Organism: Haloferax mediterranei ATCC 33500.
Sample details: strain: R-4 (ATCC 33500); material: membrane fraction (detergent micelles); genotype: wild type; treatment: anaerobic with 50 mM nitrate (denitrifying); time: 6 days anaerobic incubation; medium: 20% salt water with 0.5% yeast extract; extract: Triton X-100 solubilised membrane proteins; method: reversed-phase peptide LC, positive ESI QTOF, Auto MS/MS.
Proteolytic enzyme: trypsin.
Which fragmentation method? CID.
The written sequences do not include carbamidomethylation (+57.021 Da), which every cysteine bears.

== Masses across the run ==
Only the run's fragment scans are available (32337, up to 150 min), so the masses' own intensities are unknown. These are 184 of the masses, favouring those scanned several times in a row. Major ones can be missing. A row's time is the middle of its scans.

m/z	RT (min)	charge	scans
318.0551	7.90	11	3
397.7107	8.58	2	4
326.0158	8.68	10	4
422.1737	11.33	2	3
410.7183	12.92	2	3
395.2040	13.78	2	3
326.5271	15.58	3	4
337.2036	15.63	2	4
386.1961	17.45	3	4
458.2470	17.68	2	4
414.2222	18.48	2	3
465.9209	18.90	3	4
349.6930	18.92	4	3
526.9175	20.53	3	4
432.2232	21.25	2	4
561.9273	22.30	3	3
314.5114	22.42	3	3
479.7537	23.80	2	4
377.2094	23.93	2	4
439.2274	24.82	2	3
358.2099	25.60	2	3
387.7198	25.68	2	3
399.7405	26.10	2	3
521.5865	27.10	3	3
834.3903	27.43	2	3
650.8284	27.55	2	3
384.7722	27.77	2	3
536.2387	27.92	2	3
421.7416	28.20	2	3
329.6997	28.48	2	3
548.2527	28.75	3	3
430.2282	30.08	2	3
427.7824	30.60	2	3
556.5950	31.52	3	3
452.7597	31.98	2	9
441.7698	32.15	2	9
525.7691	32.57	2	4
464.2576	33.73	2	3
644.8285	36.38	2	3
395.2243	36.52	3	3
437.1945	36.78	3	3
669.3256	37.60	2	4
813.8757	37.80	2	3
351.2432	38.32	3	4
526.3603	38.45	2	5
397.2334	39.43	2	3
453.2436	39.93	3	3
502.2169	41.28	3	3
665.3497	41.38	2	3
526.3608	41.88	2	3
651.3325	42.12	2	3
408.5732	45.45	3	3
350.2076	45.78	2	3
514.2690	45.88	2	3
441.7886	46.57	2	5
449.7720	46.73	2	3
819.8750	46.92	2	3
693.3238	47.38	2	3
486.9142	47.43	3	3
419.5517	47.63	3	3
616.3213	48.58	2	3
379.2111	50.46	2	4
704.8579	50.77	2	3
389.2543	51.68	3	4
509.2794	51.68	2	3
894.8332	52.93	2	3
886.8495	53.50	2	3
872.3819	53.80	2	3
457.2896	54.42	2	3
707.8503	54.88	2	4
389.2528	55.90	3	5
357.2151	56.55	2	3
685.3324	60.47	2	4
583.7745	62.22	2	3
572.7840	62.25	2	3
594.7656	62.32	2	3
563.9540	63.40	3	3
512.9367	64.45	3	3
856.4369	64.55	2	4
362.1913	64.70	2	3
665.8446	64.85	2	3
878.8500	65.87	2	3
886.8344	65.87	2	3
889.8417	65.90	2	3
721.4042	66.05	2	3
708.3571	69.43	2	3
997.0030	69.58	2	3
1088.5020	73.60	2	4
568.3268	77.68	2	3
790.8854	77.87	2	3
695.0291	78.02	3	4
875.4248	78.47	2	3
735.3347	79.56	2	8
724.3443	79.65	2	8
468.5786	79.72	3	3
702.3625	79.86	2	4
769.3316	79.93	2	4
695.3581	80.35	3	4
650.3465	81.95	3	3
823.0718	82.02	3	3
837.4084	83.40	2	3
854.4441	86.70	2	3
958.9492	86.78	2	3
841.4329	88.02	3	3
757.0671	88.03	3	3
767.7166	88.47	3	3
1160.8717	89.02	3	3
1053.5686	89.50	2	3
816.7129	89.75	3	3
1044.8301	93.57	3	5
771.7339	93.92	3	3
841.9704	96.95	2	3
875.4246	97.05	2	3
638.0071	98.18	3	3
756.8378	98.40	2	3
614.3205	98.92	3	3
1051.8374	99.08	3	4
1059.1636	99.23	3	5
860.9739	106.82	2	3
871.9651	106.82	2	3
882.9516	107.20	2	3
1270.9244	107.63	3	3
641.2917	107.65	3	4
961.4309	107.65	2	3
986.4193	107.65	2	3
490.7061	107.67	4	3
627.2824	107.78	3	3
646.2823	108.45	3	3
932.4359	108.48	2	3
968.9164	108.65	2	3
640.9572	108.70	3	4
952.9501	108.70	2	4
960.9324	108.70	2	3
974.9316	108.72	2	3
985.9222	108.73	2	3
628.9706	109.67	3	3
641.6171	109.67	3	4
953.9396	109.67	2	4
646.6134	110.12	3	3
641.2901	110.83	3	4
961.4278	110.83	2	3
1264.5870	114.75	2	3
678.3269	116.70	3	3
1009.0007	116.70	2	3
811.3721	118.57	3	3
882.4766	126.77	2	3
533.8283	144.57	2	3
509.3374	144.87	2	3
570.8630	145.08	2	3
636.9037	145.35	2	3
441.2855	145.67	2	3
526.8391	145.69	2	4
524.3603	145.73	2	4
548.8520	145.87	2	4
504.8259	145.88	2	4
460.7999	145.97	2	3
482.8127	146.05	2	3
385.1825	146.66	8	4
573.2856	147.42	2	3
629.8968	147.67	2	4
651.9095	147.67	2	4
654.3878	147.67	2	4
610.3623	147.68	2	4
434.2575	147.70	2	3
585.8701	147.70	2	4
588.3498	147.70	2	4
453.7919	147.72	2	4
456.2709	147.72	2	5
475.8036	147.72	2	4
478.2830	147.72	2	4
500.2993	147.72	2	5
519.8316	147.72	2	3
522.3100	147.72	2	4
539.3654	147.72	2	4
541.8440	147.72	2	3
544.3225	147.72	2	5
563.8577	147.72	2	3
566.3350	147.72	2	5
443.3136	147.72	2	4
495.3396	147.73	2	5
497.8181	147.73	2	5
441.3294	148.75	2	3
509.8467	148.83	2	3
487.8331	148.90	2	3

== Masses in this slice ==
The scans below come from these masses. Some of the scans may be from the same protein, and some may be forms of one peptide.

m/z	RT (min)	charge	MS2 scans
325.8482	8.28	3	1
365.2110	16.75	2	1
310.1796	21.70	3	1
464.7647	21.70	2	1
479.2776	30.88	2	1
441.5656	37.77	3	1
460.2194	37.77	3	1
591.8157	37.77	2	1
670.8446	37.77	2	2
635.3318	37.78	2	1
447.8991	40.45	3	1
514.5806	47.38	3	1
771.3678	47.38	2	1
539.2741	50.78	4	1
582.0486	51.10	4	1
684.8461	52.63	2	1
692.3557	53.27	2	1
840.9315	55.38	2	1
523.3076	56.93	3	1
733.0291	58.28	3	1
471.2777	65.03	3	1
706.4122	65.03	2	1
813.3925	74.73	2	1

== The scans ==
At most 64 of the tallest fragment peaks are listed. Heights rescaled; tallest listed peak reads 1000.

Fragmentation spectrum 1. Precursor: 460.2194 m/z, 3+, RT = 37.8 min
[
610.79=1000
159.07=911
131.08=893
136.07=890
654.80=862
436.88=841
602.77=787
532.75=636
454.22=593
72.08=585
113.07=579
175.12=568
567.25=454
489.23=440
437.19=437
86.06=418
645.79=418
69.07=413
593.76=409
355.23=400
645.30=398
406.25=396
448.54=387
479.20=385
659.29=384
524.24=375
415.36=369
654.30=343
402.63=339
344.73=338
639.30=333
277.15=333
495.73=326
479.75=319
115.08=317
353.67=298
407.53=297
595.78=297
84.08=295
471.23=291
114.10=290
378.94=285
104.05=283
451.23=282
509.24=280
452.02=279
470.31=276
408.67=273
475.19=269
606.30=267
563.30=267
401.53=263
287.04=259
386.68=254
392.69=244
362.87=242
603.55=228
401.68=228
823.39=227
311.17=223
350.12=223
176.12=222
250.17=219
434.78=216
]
Annotated peaks: no ion series assigned
Assignment: none found

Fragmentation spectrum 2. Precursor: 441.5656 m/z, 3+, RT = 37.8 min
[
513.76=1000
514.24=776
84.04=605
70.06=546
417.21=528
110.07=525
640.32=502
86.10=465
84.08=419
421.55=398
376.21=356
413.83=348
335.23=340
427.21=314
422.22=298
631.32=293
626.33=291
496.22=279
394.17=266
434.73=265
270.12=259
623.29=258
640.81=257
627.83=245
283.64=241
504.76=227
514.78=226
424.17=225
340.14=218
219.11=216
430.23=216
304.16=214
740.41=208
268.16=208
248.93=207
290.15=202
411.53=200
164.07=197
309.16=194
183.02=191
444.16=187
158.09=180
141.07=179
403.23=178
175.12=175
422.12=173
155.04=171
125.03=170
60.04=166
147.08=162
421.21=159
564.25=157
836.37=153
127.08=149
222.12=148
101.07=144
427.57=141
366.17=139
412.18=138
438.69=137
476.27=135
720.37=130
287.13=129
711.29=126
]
Annotated peaks:
513.76 y9++
514.24 y4
84.04 Imm-Q-NH3
110.07 Imm-H
86.10 Imm-L/I
427.21 y3
626.33 y12++
496.22 y4-H2O
434.73 y7++
504.76 y9-H2O++
740.41 y6
290.15 y2
158.09 y1-NH3
141.07 b2
175.12 y1
101.07 Imm-Q
Assignment: AS[-18.0106]GVSAQLLSHDR
Certainty: more likely than not
Close rivals: ASGVS[-18.0106]AQLLSHDR (less likely)
Too few site-determining ions to place the modification firmly.
From: Large ribosomal subunit protein uL2 (rpl2P, I3R7Q6)

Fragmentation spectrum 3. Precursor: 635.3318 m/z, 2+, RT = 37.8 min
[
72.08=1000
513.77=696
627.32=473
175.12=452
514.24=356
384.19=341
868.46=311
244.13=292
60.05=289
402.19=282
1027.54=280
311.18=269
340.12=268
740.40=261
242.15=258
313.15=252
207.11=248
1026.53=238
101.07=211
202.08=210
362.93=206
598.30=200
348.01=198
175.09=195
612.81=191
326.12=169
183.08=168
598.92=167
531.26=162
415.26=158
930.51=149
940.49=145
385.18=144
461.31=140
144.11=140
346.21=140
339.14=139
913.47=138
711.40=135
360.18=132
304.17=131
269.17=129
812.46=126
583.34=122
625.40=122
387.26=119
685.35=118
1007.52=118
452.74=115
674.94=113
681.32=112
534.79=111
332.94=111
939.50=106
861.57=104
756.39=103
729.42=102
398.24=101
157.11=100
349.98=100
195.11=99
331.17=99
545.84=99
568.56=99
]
Annotated peaks:
72.08 Imm-V
513.77 y9++
627.32 y5
175.12 y1
514.24 y4
384.19 b5-H2O
868.46 y7
244.13 b3
402.19 b5
1027.54 y9 isotope
740.40 y6
242.15 int QL
313.15 b4-H2O
1026.53 y9
101.07 Imm-Q
939.50 y8
157.11 y1-H2O
331.17 b4
Assignment: SGVSAQLLSHDR
Certainty: almost certain
From: Large ribosomal subunit protein uL2 (rpl2P, I3R7Q6)

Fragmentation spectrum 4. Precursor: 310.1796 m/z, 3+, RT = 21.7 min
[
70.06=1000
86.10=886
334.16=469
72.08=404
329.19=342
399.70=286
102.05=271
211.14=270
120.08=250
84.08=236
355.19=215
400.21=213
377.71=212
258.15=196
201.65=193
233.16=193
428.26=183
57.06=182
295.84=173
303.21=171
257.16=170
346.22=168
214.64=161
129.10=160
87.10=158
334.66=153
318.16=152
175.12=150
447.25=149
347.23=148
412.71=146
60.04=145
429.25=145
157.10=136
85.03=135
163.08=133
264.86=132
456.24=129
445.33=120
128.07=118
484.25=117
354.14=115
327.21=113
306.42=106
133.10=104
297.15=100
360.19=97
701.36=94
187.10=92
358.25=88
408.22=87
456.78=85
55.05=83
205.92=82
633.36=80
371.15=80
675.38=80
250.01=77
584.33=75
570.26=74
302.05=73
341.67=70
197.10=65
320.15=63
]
Annotated peaks:
70.06 Imm-P
86.10 Imm-L/I
72.08 Imm-V
329.19 y2-NH3
102.05 Imm-E
211.14 b2
355.19 b4
377.71 b7++
428.26 y3-NH3
346.22 y2
214.64 y3-NH3++
87.10 Imm-L/I isotope
175.12 y1
60.04 Imm-S
456.24 a5
484.25 b5
701.36 y6-NH3
408.22 y7++
371.15 int PSGE
Assignment: LPSGEVK[+43.0058]R
Certainty: highly likely
From: Large ribosomal subunit protein uL2 (rpl2P, I3R7Q6)

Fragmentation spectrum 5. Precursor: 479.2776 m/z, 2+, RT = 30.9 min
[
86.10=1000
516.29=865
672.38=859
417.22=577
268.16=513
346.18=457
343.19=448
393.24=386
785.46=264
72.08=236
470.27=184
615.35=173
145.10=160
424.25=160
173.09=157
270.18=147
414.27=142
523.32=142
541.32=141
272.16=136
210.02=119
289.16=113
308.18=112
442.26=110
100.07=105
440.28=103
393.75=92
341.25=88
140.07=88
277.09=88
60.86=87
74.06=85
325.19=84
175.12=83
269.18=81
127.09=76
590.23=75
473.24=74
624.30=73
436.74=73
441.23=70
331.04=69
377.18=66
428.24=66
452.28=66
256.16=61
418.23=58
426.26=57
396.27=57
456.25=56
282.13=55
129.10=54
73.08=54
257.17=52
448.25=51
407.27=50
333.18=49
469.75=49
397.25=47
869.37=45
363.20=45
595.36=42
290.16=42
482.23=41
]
Annotated peaks:
86.10 Imm-L/I
516.29 y6
672.38 y8
417.22 y5
268.16 b3-H2O
346.18 y4
343.19 b4
393.24 y9++
785.46 y9
72.08 Imm-V
470.27 precursor-H2O++
615.35 y7
145.10 a2
424.25 b5-H2O
173.09 b2
270.18 int IGV
523.32 b6-H2O
541.32 b6
272.16 int TIG
289.16 y3
308.18 y7++
442.26 b5
74.06 Imm-T
325.19 b4-H2O
175.12 y1
256.16 int GVV
Assignment: ATIGVVAGGGR
Certainty: almost certain
From: Large ribosomal subunit protein uL2 (rpl2P, I3R7Q6)

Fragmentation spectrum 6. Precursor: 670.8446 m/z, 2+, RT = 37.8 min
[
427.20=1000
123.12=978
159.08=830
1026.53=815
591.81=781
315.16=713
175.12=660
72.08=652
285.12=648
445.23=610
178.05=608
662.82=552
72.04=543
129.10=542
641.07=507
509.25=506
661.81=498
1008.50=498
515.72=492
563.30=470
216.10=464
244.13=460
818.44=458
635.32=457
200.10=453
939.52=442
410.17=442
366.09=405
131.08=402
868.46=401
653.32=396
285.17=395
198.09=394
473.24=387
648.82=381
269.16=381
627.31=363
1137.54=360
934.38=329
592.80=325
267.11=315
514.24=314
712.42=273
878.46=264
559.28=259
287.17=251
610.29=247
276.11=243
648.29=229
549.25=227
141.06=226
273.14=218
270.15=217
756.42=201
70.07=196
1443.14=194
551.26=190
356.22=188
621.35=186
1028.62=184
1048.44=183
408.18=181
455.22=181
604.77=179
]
Against scan 3, this peptide measures about 71.03 Da heavier. Recurring here: that scan's y1, y4, y5, y7, y8 and y9.
Annotated peaks:
427.20 y3
159.08 b2
1026.53 y9
591.81 y11++
315.16 b4
175.12 y1
72.08 Imm-V
445.23 a6
1008.50 y9-H2O
563.30 y10++
216.10 b3
244.13 int SGV
635.32 y12++
200.10 int AQ
939.52 y8
410.17 y3-NH3
131.08 a2
868.46 y7
198.09 b3-H2O
473.24 b6
627.31 y5
514.24 y4
610.29 y5-NH3
455.22 b6-H2O
Assignment: ASGVSAQLLSHDR
Certainty: highly likely
From: Large ribosomal subunit protein uL2 (rpl2P, I3R7Q6)

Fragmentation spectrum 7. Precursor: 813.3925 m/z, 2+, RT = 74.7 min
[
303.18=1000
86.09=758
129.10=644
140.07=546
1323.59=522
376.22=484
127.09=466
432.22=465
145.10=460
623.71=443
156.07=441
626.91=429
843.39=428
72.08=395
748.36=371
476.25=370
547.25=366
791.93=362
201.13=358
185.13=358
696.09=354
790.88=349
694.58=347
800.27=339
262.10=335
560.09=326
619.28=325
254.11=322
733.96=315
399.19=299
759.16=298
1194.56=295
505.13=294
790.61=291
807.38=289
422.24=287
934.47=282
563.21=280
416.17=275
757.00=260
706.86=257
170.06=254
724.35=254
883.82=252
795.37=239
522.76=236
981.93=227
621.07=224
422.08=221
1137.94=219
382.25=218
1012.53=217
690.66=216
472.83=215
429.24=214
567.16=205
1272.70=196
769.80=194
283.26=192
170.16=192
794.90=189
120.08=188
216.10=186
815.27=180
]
Annotated peaks: no ion series assigned
Assignment: unidentified

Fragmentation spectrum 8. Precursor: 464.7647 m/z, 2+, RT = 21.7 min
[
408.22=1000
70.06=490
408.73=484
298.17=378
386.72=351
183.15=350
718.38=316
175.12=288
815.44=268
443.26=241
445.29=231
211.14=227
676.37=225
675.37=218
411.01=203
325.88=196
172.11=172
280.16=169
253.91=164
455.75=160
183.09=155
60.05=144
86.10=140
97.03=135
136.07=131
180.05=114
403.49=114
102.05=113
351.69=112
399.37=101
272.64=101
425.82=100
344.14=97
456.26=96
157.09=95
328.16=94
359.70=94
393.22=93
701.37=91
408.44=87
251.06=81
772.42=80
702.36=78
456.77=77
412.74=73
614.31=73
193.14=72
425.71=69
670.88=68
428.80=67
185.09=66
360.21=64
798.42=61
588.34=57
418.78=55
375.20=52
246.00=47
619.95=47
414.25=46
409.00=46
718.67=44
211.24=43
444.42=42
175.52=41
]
Same neutral mass as scan 4, in a different charge state and at about the same time. The peaks in common include scan 4's b2, y1 and y7++.
Annotated peaks:
408.22 y7++
70.06 Imm-P
298.17 b3
183.15 a2
718.38 y6
175.12 y1
815.44 y7
445.29 y3
211.14 b2
280.16 b3-H2O
455.75 precursor-H2O++
86.10 Imm-L/I
102.05 Imm-E
359.70 y6++
701.37 y6-NH3
185.09 int PS
798.42 y7-NH3
Assignment: LPSGEVK[+43.0058]R
Certainty: more likely than not
From: Large ribosomal subunit protein uL2 (rpl2P, I3R7Q6), if the peptide is right

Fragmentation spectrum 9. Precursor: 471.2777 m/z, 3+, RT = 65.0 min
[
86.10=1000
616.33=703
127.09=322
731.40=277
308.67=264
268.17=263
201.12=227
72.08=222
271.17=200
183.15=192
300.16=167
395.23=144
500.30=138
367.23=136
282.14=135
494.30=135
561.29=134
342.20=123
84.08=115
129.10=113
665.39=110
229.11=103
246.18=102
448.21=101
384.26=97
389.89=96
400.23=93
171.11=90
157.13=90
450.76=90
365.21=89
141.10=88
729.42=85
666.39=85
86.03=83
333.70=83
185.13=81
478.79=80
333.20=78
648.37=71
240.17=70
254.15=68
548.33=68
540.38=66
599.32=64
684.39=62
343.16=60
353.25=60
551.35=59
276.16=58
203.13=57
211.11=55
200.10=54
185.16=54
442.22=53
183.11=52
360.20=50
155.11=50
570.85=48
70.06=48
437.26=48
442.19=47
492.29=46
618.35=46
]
Annotated peaks:
86.10 Imm-L/I
616.33 y6
308.67 y6++
201.12 a2
72.08 Imm-V
271.17 int VK[+43.0058]
300.16 b3
395.23 b4-H2O
500.30 y9++
282.14 b3-H2O
494.30 b5-H2O
84.08 Imm-K-NH3
129.10 y1-H2O
665.39 b6-H2O
229.11 b2
246.18 y2
384.26 int IVK[+43.0058]
450.76 y8++
365.21 y7++
729.42 y7
666.39 b6-NH3
333.70 b6-NH3++
185.13 int AI
333.20 b6-H2O++
548.33 y10-NH3++
211.11 b2-H2O
70.06 Imm-P
Assignment: EVAIVK[+43.0058]LPSGEVK
Certainty: highly likely
From: Large ribosomal subunit protein uL2 (rpl2P, I3R7Q6)

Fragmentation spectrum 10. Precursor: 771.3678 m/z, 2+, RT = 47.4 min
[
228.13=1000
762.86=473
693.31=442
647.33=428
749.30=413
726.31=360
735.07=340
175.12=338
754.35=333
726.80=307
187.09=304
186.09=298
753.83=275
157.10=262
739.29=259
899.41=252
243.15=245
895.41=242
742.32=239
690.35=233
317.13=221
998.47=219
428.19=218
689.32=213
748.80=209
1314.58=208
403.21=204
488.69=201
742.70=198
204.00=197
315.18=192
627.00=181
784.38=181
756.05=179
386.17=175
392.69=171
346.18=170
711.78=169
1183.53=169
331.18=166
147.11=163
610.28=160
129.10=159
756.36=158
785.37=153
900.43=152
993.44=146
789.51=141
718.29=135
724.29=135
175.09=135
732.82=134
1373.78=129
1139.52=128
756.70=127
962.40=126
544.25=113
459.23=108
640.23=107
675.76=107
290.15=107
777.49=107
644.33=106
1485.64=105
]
Annotated peaks:
228.13 b3
762.86 precursor-NH3++
693.31 y14++
647.33 y7
175.12 y1
157.10 b2
899.41 y9
895.41 b9
317.13 int AMN
998.47 y10
1314.58 y13
403.21 y5
784.38 y8
392.69 y8++
346.18 y4
1139.52 b11
544.25 b6
Assignment: GVAMNAVDHPFGGGGR
Certainty: almost certain
From: Large ribosomal subunit protein uL2 (rpl2P, I3R7Q6)

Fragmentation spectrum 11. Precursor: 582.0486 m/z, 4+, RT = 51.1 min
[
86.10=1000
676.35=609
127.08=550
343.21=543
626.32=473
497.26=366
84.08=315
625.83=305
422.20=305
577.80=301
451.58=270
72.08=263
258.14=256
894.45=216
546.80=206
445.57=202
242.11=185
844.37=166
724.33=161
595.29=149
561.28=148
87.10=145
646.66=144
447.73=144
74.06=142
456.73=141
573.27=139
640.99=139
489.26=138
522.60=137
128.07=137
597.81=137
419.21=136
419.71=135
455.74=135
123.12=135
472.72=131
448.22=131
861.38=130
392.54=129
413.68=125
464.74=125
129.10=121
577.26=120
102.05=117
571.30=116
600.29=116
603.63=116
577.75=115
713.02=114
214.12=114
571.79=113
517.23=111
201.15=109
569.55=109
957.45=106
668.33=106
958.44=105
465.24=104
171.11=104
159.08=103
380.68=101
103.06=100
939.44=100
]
Annotated peaks:
86.10 Imm-L/I
676.35 y13++
343.21 y3
497.26 y9++
84.08 Imm-K-NH3
625.83 y12++
422.20 b7-H2O++
577.80 precursor-NH3++++
72.08 Imm-V
258.14 int GTV
894.45 y8
546.80 y10++
242.11 y6+++
844.37 b7-NH3
724.33 y6
595.29 y5
87.10 Imm-L/I isotope
447.73 y8++
74.06 Imm-T
419.21 y7++
861.38 b7
102.05 Imm-E
957.45 b8-NH3
380.68 b6++
Assignment: KSEEK[+43.0058]DTITGTVVGIEHDPAR
Certainty: about even
Close rivals: K[+43.0058]SEEKDTITGTVVGIEHDPAR (less likely); [+43.0058]-KSEEKDTITGTVVGIEHDPAR (less likely)
Too few site-determining ions to place the modification firmly.
From: Large ribosomal subunit protein uL2 (rpl2P, I3R7Q6)

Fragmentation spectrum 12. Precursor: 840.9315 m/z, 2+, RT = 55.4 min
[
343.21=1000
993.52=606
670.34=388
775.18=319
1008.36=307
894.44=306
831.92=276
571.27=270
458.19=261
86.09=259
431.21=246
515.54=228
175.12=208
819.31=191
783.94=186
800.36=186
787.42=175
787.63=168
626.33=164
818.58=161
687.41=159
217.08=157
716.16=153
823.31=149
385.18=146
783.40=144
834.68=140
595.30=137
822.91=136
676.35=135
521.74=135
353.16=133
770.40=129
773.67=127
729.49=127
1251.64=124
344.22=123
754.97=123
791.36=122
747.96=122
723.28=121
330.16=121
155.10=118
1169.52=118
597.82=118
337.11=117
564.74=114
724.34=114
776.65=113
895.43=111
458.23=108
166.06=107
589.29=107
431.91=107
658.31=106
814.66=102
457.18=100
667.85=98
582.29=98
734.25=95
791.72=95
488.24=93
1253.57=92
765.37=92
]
Annotated peaks:
343.21 y3
993.52 y9
670.34 b7-H2O
894.44 y8
831.92 precursor-H2O++
571.27 b6-H2O
86.09 Imm-L/I
431.21 b4
175.12 y1
787.42 b8
595.30 y5
676.35 y13++
330.16 b3
724.34 y6
458.23 y4
589.29 b6
667.85 y13-NH3++
488.24 b5
Assignment: DTITGTVVGIEHDPAR
Certainty: almost certain
From: Large ribosomal subunit protein uL2 (rpl2P, I3R7Q6)

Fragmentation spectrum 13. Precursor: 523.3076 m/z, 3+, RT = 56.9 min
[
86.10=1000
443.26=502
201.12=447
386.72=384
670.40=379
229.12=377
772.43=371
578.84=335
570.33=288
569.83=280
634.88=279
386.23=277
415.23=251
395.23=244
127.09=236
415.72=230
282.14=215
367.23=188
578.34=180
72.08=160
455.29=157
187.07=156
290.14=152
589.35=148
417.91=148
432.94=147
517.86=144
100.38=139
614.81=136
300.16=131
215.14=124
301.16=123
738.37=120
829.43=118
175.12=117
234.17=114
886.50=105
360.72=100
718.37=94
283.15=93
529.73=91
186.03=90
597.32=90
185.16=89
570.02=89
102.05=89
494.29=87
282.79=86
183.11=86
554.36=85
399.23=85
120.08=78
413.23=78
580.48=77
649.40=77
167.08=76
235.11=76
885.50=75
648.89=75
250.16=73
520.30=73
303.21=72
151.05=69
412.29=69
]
Annotated peaks:
86.10 Imm-L/I
443.26 y8++
201.12 a2
386.72 y7++
670.40 y12++
229.12 b2
772.43 y7
570.33 y5-H2O
569.83 y10-NH3++
634.88 y11++
395.23 b4-H2O
282.14 b3-H2O
578.34 y10++
72.08 Imm-V
455.29 int AIVK[+43.0058]
300.16 b3
175.12 y1
102.05 a1
494.29 b5-H2O
885.50 y8
520.30 y9-NH3++
Assignment: EVAIVK[+43.0058]LPSGEVKR
Certainty: about even
From: Large ribosomal subunit protein uL2 (rpl2P, I3R7Q6), if the peptide is right

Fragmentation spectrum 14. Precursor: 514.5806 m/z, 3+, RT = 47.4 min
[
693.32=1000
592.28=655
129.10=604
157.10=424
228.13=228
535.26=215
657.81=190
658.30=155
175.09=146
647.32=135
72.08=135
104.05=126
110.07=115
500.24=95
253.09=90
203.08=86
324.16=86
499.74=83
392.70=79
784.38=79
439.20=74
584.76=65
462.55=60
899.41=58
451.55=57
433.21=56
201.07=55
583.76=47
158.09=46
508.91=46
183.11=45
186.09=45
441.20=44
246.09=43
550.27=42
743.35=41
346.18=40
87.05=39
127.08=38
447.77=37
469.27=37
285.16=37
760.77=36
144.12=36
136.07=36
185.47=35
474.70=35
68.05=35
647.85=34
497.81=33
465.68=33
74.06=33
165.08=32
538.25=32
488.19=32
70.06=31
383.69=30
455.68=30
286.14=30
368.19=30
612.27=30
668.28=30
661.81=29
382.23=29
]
The same neutral mass as scan 10, in a different charge state and at about the same time. Shared peaks include scan 10's b2, b3, y4, y7, y8, y8++, y9 and y14++.
Annotated peaks:
693.32 y14++
592.28 y12++
129.10 a2
157.10 b2
228.13 b3
535.26 y11++
657.81 y13++
175.09 int AM-CO
647.32 y7
72.08 Imm-V
104.05 Imm-M
110.07 Imm-H
253.09 int DH
203.08 int AM
324.16 y7++
499.74 y10++
392.70 y8++
784.38 y8
439.20 b9-H2O++
462.55 y14+++
899.41 y9
158.09 y1-NH3
508.91 precursor-NH3+++
186.09 int NA
441.20 y9-H2O++
246.09 int MN
550.27 y6
346.18 y4
87.05 Imm-N
285.16 int NAV
70.06 Imm-P
286.14 int AVD
Assignment: GVAMNAVDHPFGGGGR
Certainty: almost certain
From: Large ribosomal subunit protein uL2 (rpl2P, I3R7Q6)

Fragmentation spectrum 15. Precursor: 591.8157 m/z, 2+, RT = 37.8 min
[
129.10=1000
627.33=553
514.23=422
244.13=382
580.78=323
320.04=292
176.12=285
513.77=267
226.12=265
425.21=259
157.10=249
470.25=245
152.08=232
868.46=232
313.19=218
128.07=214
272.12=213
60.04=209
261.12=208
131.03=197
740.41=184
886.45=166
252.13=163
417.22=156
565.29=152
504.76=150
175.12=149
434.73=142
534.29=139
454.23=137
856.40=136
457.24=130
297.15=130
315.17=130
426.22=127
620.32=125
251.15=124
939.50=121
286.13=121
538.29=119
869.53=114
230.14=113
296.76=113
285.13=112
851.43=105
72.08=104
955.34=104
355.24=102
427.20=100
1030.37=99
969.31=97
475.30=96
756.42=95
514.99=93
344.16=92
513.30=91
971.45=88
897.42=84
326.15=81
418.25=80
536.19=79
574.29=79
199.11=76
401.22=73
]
Relative to scan 3, this peptide measures about 87.03 Da lighter. Shared peaks include that scan's y1, y4, y5, y6, y7, y8 and y9++. Moved by the same mass: scan 3's b3 to 157.10 (b2 here), b4 to 244.13 (b3 here), b5 to 315.17 (b4 here).
Annotated peaks:
129.10 a2
627.33 y5
514.23 y4
244.13 b3
513.77 y9++
226.12 b3-H2O
425.21 b5-H2O
157.10 b2
470.25 y8++
868.46 y7
60.04 Imm-S
740.41 y6
504.76 b10++
175.12 y1
434.73 y7++
297.15 b4-H2O
315.17 b4
426.22 y7-NH3++
939.50 y8
851.43 y7-NH3
72.08 Imm-V
427.20 y3
756.42 b8
Assignment: GVSAQLLSHDR
Certainty: almost certain
From: Large ribosomal subunit protein uL2 (rpl2P, I3R7Q6)

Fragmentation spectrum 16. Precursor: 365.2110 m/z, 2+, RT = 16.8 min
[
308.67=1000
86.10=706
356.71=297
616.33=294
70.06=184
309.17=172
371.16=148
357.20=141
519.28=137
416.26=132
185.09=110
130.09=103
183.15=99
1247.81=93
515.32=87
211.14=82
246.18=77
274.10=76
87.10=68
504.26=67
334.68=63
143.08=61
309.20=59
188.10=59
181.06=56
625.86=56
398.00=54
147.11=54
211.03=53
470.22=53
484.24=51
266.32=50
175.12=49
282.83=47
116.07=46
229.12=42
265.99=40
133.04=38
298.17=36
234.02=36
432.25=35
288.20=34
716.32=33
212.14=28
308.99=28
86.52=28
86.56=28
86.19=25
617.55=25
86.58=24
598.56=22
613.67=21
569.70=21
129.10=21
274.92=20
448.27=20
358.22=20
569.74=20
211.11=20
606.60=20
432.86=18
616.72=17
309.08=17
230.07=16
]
Compared with scan 4, this peptide measures about 199.11 Da lighter. Shared peaks include scan 4's b2 and b5. Shifted by that mass, divided by the ion's charge: that scan's y2 to 147.11 (y1 here), y7++ to 308.67 (y6++ here).
Annotated peaks:
308.67 y6++
86.10 Imm-L/I
616.33 y6
70.06 Imm-P
371.16 int PSGE
519.28 y5
185.09 int PS
130.09 y1-NH3
183.15 a2
211.14 b2
246.18 y2
147.11 y1
470.22 int PSGEV
484.24 b5
229.12 int EV
298.17 b3
432.25 y4
211.11 int EV-H2O
Assignment: LPSGEVK
Certainty: almost certain
From: Large ribosomal subunit protein uL2 (rpl2P, I3R7Q6)

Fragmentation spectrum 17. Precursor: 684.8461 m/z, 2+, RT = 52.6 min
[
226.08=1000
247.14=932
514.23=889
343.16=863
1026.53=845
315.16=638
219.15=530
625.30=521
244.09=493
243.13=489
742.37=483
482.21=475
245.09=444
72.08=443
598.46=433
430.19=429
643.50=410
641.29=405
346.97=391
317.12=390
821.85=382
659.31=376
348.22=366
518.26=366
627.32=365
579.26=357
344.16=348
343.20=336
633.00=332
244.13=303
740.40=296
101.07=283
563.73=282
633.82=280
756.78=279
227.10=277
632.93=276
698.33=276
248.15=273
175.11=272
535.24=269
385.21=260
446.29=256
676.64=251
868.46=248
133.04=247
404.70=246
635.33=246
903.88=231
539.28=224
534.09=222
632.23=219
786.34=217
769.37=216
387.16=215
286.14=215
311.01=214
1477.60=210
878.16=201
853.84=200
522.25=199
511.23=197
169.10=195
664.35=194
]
Relative to scan 6, the neutral mass is about 28.00 Da heavier. Recurring here: that scan's y4, y5, y7, y9 and y12++. Moved by the same mass: that scan's b3 to 244.09, b4 to 343.16.
Annotated peaks:
226.08 b3-H2O
514.23 y4
343.16 b4
1026.53 y9
315.16 a4
244.09 b3
742.37 b8
72.08 Imm-V
430.19 b5
627.32 y5
244.13 int SGV
740.40 y6
101.07 Imm-Q
868.46 y7
635.33 y12++
Assignment: [+27.9949]-ASGVSAQLLSHDR
Certainty: highly likely
From: Large ribosomal subunit protein uL2 (rpl2P, I3R7Q6)

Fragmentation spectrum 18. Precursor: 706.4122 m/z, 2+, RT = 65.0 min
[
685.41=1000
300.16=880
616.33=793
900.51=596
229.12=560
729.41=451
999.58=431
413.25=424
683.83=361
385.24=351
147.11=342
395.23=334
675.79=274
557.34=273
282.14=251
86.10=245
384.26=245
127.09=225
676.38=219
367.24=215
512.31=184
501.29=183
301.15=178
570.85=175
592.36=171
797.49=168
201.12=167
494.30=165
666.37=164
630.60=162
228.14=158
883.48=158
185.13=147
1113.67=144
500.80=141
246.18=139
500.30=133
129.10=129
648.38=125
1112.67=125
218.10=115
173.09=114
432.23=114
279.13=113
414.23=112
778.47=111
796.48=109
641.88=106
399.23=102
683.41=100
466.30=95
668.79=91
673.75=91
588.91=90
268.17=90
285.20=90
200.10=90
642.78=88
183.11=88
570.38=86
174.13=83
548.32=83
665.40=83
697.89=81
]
Same neutral mass as scan 9, at another charge and at about the same time. Shared peaks include that scan's b2, b3, y2, y6, y7 and y9++.
Annotated peaks:
300.16 b3
616.33 y6
900.51 y8
229.12 b2
729.41 y7
999.58 y9
413.25 b4
147.11 y1
395.23 b4-H2O
282.14 b3-H2O
86.10 Imm-L/I
384.26 int IVK[+43.0058]
512.31 b5
592.36 y11++
201.12 a2
494.30 b5-H2O
666.37 b6-NH3
883.48 y8-NH3
185.13 int AI
1113.67 y10 isotope
500.80 y9++ isotope
246.18 y2
500.30 y9++
129.10 y1-H2O
1112.67 y10
414.23 y4-H2O
778.47 b7-H2O
796.48 b7
641.88 y12++
683.41 b6
548.32 y10-NH3++
665.40 b6-H2O
697.89 precursor-NH3++
Assignment: EVAIVK[+43.0058]LPSGEVK
Certainty: highly likely
From: Large ribosomal subunit protein uL2 (rpl2P, I3R7Q6)

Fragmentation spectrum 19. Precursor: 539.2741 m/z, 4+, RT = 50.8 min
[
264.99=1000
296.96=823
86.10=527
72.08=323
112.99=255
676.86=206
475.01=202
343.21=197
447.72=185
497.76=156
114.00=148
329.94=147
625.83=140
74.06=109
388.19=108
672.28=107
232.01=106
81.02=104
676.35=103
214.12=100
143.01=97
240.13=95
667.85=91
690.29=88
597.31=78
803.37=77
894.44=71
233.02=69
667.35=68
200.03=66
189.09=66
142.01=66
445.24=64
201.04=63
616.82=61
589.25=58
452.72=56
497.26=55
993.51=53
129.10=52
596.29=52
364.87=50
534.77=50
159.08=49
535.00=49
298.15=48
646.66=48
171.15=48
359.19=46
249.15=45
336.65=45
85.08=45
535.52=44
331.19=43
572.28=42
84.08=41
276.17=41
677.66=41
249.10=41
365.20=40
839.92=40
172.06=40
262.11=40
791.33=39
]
Compared with scan 12, the neutral mass is about 473.22 Da heavier. The peaks in common include scan 12's y3, y8, y9 and y13++. Shifted by that mass: that scan's b3 to 803.37 (b7 here).
Annotated peaks:
86.10 Imm-L/I
72.08 Imm-V
343.21 y3
447.72 y8++
625.83 y12++
74.06 Imm-T
672.28 b6-H2O
676.35 y13++
667.85 y13-NH3++
690.29 b6
597.31 y11++
803.37 b7
894.44 y8
667.35 y13-H2O++
189.09 a2
616.82 y12-H2O++
589.25 b5
452.72 b8++
497.26 y9++
993.51 y9
364.87 y10+++
534.77 precursor-H2O++++
298.15 y5++
646.66 y18+++
336.65 b6-H2O++
572.28 b11-H2O++
84.08 Imm-K-NH3
839.92 b16-H2O++
Assignment: SEEKDTITGTVVGIEHDPAR
Certainty: almost certain
From: Large ribosomal subunit protein uL2 (rpl2P, I3R7Q6)

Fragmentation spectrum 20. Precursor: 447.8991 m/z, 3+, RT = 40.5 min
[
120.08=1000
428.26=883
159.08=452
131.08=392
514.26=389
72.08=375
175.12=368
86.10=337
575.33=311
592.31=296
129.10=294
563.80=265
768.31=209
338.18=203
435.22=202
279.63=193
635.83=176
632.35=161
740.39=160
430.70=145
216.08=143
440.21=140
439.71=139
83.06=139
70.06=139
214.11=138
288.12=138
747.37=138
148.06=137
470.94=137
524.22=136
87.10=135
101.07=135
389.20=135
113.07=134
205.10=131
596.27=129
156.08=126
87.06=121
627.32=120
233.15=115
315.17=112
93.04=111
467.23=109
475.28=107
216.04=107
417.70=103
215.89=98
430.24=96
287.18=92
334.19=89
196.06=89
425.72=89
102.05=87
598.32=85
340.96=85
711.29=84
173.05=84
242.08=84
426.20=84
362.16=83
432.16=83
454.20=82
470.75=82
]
Relative to scan 6, this peptide measures about 1.00 Da heavier. The peaks in common include that scan's b2, y1 and y5. Moved by the same mass, divided by the ion's charge: that scan's y10++ to 563.80, y11++ to 592.31, y12++ to 635.83.
Annotated peaks:
159.08 b2
131.08 a2
514.26 y9++
72.08 Imm-V
175.12 y1
86.10 Imm-L/I
592.31 y11++
563.80 y10++
338.18 int LSH
435.22 y7++
635.83 y12++
740.39 y6
214.11 y3++
288.12 int SAQ[+0.9840]
205.10 y3-H2O++
627.32 y5
315.17 b4
470.75 y8++
Assignment: ASGVSAQ[+0.9840]LLSHDR
Certainty: almost certain
From: Large ribosomal subunit protein uL2 (rpl2P, I3R7Q6)

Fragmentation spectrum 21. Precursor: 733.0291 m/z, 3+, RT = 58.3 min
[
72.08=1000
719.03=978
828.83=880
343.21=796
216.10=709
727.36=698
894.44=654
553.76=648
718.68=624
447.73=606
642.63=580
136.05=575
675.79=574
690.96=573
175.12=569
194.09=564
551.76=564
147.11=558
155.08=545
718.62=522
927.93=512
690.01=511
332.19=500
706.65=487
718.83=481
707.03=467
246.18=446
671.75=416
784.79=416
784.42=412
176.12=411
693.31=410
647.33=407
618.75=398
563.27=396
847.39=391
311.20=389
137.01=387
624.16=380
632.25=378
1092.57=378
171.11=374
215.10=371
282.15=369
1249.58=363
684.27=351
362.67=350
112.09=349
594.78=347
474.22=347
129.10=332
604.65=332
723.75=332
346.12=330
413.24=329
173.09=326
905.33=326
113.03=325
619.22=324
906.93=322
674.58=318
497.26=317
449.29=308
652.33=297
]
Annotated peaks:
72.08 Imm-V
343.21 y3
727.36 precursor-NH3+++
894.44 y8
447.73 y8++
175.12 y1
927.93 b17++
632.25 b5
1092.57 y10
362.67 y6++
112.09 Imm-R-NH3
474.22 b8++
346.12 b3
497.26 y9++
652.33 b12++
Assignment: SEEK[+43.0058]DTITGTVVGIEHDPAR
Certainty: less likely
Close rivals: [+43.0058]-SEEKDTITGTVVGIEHDPAR (less likely)
Too few site-determining ions to place the modification firmly.
From: Large ribosomal subunit protein uL2 (rpl2P, I3R7Q6), if the peptide is right

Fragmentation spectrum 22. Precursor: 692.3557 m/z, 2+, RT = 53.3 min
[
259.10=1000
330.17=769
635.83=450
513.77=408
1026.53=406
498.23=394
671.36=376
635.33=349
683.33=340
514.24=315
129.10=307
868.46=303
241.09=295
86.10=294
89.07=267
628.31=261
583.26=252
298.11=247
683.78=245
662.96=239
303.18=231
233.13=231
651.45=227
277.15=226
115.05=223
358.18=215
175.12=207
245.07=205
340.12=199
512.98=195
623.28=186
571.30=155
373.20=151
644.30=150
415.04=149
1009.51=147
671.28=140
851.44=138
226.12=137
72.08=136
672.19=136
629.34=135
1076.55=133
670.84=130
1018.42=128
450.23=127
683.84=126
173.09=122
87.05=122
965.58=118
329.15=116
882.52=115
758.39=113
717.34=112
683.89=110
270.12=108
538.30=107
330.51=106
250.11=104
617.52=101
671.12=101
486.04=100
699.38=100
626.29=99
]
Relative to scan 6, the neutral mass is about 43.02 Da heavier. Recurring here: that scan's y1, y4, y7, y9 and y12++. Shifted by that mass: scan 6's b4 to 358.18.
Annotated peaks:
259.10 b3
330.17 a4
635.83 y12++ isotope
513.77 y9++
1026.53 y9
498.23 b6-H2O
635.33 y12++
514.24 y4
868.46 y7
241.09 b3-H2O
86.10 Imm-L/I
358.18 b4
175.12 y1
340.12 int SHD
644.30 b7
1009.51 y9-NH3
851.44 y7-NH3
72.08 Imm-V
1076.55 b11-H2O
683.84 precursor-NH3++
626.29 b7-H2O
Assignment: [+43.0058]-ASGVSAQLLSHDR
Certainty: highly likely
From: Large ribosomal subunit protein uL2 (rpl2P, I3R7Q6)

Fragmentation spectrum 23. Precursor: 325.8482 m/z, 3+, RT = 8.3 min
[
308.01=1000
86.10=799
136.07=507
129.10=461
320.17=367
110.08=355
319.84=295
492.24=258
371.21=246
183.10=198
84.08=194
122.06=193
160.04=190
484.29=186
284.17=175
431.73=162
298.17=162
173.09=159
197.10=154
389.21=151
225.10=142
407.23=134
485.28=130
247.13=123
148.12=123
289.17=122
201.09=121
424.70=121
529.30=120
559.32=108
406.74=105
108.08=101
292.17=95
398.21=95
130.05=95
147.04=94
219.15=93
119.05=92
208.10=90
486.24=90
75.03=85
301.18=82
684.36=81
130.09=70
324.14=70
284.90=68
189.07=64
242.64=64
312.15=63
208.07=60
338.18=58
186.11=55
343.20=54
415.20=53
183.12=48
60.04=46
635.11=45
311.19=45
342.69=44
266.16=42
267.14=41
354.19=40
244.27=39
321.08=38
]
Annotated peaks:
86.10 Imm-L/I
136.07 Imm-Y
320.17 precursor-NH3+++
319.84 precursor-H2O+++
492.24 b4
371.21 y3
484.29 y4
298.17 y5-H2O++
406.74 y7++
292.17 b2
684.36 y6
130.09 y1-NH3
338.18 int LSH
186.11 y3++
342.69 y6++
266.16 y2-H2O
267.14 y2-NH3
Assignment: YKAELSHK
Certainty: highly likely
From: Large ribosomal subunit protein uL2 (rpl2P, I3R7Q6)

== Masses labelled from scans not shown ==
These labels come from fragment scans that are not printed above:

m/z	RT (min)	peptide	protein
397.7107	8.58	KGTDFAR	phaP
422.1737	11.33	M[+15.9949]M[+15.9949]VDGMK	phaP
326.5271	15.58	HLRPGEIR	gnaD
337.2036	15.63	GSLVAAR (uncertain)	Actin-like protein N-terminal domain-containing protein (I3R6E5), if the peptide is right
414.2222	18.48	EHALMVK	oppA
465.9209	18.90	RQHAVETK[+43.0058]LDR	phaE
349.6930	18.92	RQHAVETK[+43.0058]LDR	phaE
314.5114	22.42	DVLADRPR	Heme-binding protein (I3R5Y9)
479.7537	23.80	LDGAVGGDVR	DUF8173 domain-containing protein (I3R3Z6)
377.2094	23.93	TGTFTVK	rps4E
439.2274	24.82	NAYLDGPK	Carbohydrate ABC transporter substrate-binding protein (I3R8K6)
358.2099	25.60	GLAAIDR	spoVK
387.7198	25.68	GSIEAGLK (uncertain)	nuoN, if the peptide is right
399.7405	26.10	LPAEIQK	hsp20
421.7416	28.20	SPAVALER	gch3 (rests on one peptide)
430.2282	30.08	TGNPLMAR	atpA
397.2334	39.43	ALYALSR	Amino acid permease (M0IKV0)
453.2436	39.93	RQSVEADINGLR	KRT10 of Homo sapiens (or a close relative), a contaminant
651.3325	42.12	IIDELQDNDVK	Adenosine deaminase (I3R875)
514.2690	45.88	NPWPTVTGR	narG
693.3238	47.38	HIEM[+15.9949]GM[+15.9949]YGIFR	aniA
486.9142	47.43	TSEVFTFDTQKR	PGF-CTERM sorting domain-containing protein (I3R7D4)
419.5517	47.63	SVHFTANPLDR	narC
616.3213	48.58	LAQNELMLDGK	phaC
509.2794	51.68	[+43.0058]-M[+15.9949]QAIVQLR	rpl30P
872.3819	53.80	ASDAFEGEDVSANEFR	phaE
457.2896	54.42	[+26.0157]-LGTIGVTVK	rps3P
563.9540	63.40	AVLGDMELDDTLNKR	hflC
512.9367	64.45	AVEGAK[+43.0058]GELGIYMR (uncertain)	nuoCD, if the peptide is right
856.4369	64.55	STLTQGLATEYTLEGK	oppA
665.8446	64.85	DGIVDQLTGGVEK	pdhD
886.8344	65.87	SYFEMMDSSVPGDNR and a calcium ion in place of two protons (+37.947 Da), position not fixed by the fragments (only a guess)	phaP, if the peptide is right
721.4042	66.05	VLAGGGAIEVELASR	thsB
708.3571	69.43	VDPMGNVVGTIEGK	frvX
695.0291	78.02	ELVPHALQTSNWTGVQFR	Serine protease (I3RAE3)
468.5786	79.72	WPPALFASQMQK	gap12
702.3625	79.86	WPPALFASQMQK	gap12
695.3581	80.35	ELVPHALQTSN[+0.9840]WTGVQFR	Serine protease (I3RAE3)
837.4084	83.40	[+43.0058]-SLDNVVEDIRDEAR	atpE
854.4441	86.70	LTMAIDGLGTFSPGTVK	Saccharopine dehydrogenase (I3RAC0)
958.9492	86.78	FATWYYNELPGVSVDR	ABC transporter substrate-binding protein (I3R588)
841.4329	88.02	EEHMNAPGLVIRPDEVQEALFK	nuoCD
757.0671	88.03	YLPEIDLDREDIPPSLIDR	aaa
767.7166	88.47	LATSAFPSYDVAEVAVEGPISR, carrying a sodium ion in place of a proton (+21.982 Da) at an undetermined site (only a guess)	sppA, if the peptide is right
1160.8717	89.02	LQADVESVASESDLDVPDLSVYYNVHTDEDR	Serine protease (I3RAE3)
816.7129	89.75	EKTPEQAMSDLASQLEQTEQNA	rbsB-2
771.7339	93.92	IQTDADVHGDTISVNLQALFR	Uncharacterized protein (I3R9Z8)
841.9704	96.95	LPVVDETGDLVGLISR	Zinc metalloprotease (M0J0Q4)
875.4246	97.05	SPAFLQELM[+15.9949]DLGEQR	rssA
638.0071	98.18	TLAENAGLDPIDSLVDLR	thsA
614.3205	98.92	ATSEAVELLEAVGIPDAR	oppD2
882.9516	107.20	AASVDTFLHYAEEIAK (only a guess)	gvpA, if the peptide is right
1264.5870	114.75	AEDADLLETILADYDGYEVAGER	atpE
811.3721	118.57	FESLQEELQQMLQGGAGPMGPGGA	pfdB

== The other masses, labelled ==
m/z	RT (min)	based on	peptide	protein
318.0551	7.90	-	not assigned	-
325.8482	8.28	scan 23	YKAELSHK	rpl2P
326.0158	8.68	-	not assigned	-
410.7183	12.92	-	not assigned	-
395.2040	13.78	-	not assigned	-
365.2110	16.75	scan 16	LPSGEVK	rpl2P
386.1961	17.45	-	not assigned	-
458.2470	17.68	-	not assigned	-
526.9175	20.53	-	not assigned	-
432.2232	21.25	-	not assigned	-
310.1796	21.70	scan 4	LPSGEVK[+43.0058]R	rpl2P
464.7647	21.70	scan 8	LPSGEVK[+43.0058]R (uncertain)	rpl2P, if the peptide is right
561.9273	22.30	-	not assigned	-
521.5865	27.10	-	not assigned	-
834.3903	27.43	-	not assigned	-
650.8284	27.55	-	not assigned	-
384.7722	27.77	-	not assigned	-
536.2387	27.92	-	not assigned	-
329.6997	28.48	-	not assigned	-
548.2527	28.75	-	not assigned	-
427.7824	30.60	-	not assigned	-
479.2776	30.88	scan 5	ATIGVVAGGGR	rpl2P
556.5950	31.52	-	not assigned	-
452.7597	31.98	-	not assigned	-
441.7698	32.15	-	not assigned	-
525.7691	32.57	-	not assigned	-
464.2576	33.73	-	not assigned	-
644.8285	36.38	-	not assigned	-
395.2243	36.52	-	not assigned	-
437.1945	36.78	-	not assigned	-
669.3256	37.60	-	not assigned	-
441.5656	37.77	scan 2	AS[-18.0106]GVSAQLLSHDR (site uncertain)	rpl2P
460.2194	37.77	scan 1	not assigned	-
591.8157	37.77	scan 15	GVSAQLLSHDR	rpl2P
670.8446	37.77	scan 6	ASGVSAQLLSHDR	rpl2P
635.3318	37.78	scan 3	SGVSAQLLSHDR	rpl2P
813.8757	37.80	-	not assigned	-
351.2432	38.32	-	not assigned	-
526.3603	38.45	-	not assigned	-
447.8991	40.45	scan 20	ASGVSAQ[+0.9840]LLSHDR	rpl2P
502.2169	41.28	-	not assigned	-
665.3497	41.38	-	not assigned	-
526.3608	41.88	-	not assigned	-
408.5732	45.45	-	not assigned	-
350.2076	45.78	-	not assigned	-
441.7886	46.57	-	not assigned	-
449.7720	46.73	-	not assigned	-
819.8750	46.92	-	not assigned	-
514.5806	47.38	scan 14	GVAMNAVDHPFGGGGR	rpl2P
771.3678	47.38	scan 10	GVAMNAVDHPFGGGGR	rpl2P
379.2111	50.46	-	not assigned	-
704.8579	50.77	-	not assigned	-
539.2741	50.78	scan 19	SEEKDTITGTVVGIEHDPAR	rpl2P
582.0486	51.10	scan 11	KSEEK[+43.0058]DTITGTVVGIEHDPAR (site uncertain)	rpl2P
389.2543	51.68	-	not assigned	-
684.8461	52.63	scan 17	[+27.9949]-ASGVSAQLLSHDR	rpl2P
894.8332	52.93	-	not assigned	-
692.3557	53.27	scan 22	[+43.0058]-ASGVSAQLLSHDR	rpl2P
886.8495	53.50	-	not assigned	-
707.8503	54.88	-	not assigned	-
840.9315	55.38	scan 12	DTITGTVVGIEHDPAR	rpl2P
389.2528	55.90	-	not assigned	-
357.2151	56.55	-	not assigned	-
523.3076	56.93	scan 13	EVAIVK[+43.0058]LPSGEVKR (only a guess)	rpl2P, if the peptide is right
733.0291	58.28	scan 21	SEEK[+43.0058]DTITGTVVGIEHDPAR (only a guess)	rpl2P, if the peptide is right
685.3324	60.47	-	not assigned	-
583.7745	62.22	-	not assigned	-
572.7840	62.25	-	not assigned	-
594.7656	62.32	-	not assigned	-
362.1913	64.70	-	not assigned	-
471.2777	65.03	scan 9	EVAIVK[+43.0058]LPSGEVK	rpl2P
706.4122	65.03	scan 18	EVAIVK[+43.0058]LPSGEVK	rpl2P
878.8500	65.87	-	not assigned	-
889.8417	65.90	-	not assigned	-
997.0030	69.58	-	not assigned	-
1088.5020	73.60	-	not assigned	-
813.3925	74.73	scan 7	not assigned	-
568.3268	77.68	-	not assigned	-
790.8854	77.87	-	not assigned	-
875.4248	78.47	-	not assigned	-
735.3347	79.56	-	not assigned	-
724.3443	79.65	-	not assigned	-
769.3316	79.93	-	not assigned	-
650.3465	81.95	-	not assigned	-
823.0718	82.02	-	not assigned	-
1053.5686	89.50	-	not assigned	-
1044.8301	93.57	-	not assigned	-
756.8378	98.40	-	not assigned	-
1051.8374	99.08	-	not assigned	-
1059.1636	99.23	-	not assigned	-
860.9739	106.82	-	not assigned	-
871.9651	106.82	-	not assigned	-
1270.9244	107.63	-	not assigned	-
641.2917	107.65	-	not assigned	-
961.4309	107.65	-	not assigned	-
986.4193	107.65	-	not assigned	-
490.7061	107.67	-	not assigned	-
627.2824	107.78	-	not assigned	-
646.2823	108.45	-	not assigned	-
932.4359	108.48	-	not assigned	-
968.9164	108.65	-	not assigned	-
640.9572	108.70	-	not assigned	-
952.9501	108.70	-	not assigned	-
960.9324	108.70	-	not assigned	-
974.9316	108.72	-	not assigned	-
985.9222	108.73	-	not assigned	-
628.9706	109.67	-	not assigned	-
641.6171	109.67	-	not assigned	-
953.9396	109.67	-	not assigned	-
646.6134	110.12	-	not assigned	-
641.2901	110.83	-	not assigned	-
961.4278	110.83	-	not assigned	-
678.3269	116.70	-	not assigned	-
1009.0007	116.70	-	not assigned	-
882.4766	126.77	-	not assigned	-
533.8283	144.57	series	probably an ethoxylated polymer, one of a series 44.026 Da apart in neutral mass	-
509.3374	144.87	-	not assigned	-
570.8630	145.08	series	probably an ethoxylated polymer, one of a series 44.026 Da apart in neutral mass	-
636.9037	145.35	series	probably an ethoxylated polymer, one of a series 44.026 Da apart in neutral mass	-
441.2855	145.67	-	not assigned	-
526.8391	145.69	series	probably an ethoxylated polymer, one of a series 44.026 Da apart in neutral mass	-
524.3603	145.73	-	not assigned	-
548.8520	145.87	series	probably an ethoxylated polymer, one of a series 44.026 Da apart in neutral mass	-
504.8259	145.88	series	probably an ethoxylated polymer, one of a series 44.026 Da apart in neutral mass	-
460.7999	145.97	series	probably an ethoxylated polymer, one of a series 44.026 Da apart in neutral mass	-
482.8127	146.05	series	probably an ethoxylated polymer, one of a series 44.026 Da apart in neutral mass	-
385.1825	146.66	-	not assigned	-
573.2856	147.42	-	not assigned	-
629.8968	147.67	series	probably an ethoxylated polymer, one of a series 44.026 Da apart in neutral mass	-
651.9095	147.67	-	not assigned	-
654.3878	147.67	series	probably an ethoxylated polymer, one of a series 44.026 Da apart in neutral mass	-
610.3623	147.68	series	probably an ethoxylated polymer, one of a series 44.026 Da apart in neutral mass	-
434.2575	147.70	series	probably an ethoxylated polymer, one of a series 44.026 Da apart in neutral mass	-
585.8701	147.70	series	probably an ethoxylated polymer, one of a series 44.026 Da apart in neutral mass	-
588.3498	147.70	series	probably an ethoxylated polymer, one of a series 44.026 Da apart in neutral mass	-
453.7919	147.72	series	probably an ethoxylated polymer, one of a series 44.026 Da apart in neutral mass	-
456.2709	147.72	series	probably an ethoxylated polymer, one of a series 44.026 Da apart in neutral mass	-
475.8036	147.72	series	probably an ethoxylated polymer, one of a series 44.026 Da apart in neutral mass	-
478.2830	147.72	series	probably an ethoxylated polymer, one of a series 44.026 Da apart in neutral mass	-
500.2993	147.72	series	probably an ethoxylated polymer, one of a series 44.026 Da apart in neutral mass	-
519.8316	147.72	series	probably an ethoxylated polymer, one of a series 44.026 Da apart in neutral mass	-
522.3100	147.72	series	probably an ethoxylated polymer, one of a series 44.026 Da apart in neutral mass	-
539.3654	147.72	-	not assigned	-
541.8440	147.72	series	probably an ethoxylated polymer, one of a series 44.026 Da apart in neutral mass	-
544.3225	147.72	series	probably an ethoxylated polymer, one of a series 44.026 Da apart in neutral mass	-
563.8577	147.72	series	probably an ethoxylated polymer, one of a series 44.026 Da apart in neutral mass	-
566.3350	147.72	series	probably an ethoxylated polymer, one of a series 44.026 Da apart in neutral mass	-
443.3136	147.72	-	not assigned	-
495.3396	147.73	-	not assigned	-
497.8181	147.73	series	probably an ethoxylated polymer, one of a series 44.026 Da apart in neutral mass	-
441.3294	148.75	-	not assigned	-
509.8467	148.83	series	probably an ethoxylated polymer, one of a series 44.026 Da apart in neutral mass	-
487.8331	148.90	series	probably an ethoxylated polymer, one of a series 44.026 Da apart in neutral mass	-

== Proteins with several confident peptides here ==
- Scans 2, 3, 4, 5, 6, 9, 10, 11, 12, 14, 15, 16, 17, 18, 19, 20, 22 and 23: 12 peptides of Large ribosomal subunit protein uL2 (rpl2P, I3R7Q6). These scans cover residues 24-52, 121-147, 154-164 and 191-206 of its 241 residues. Scans 8, 13 and 21 may belong here too.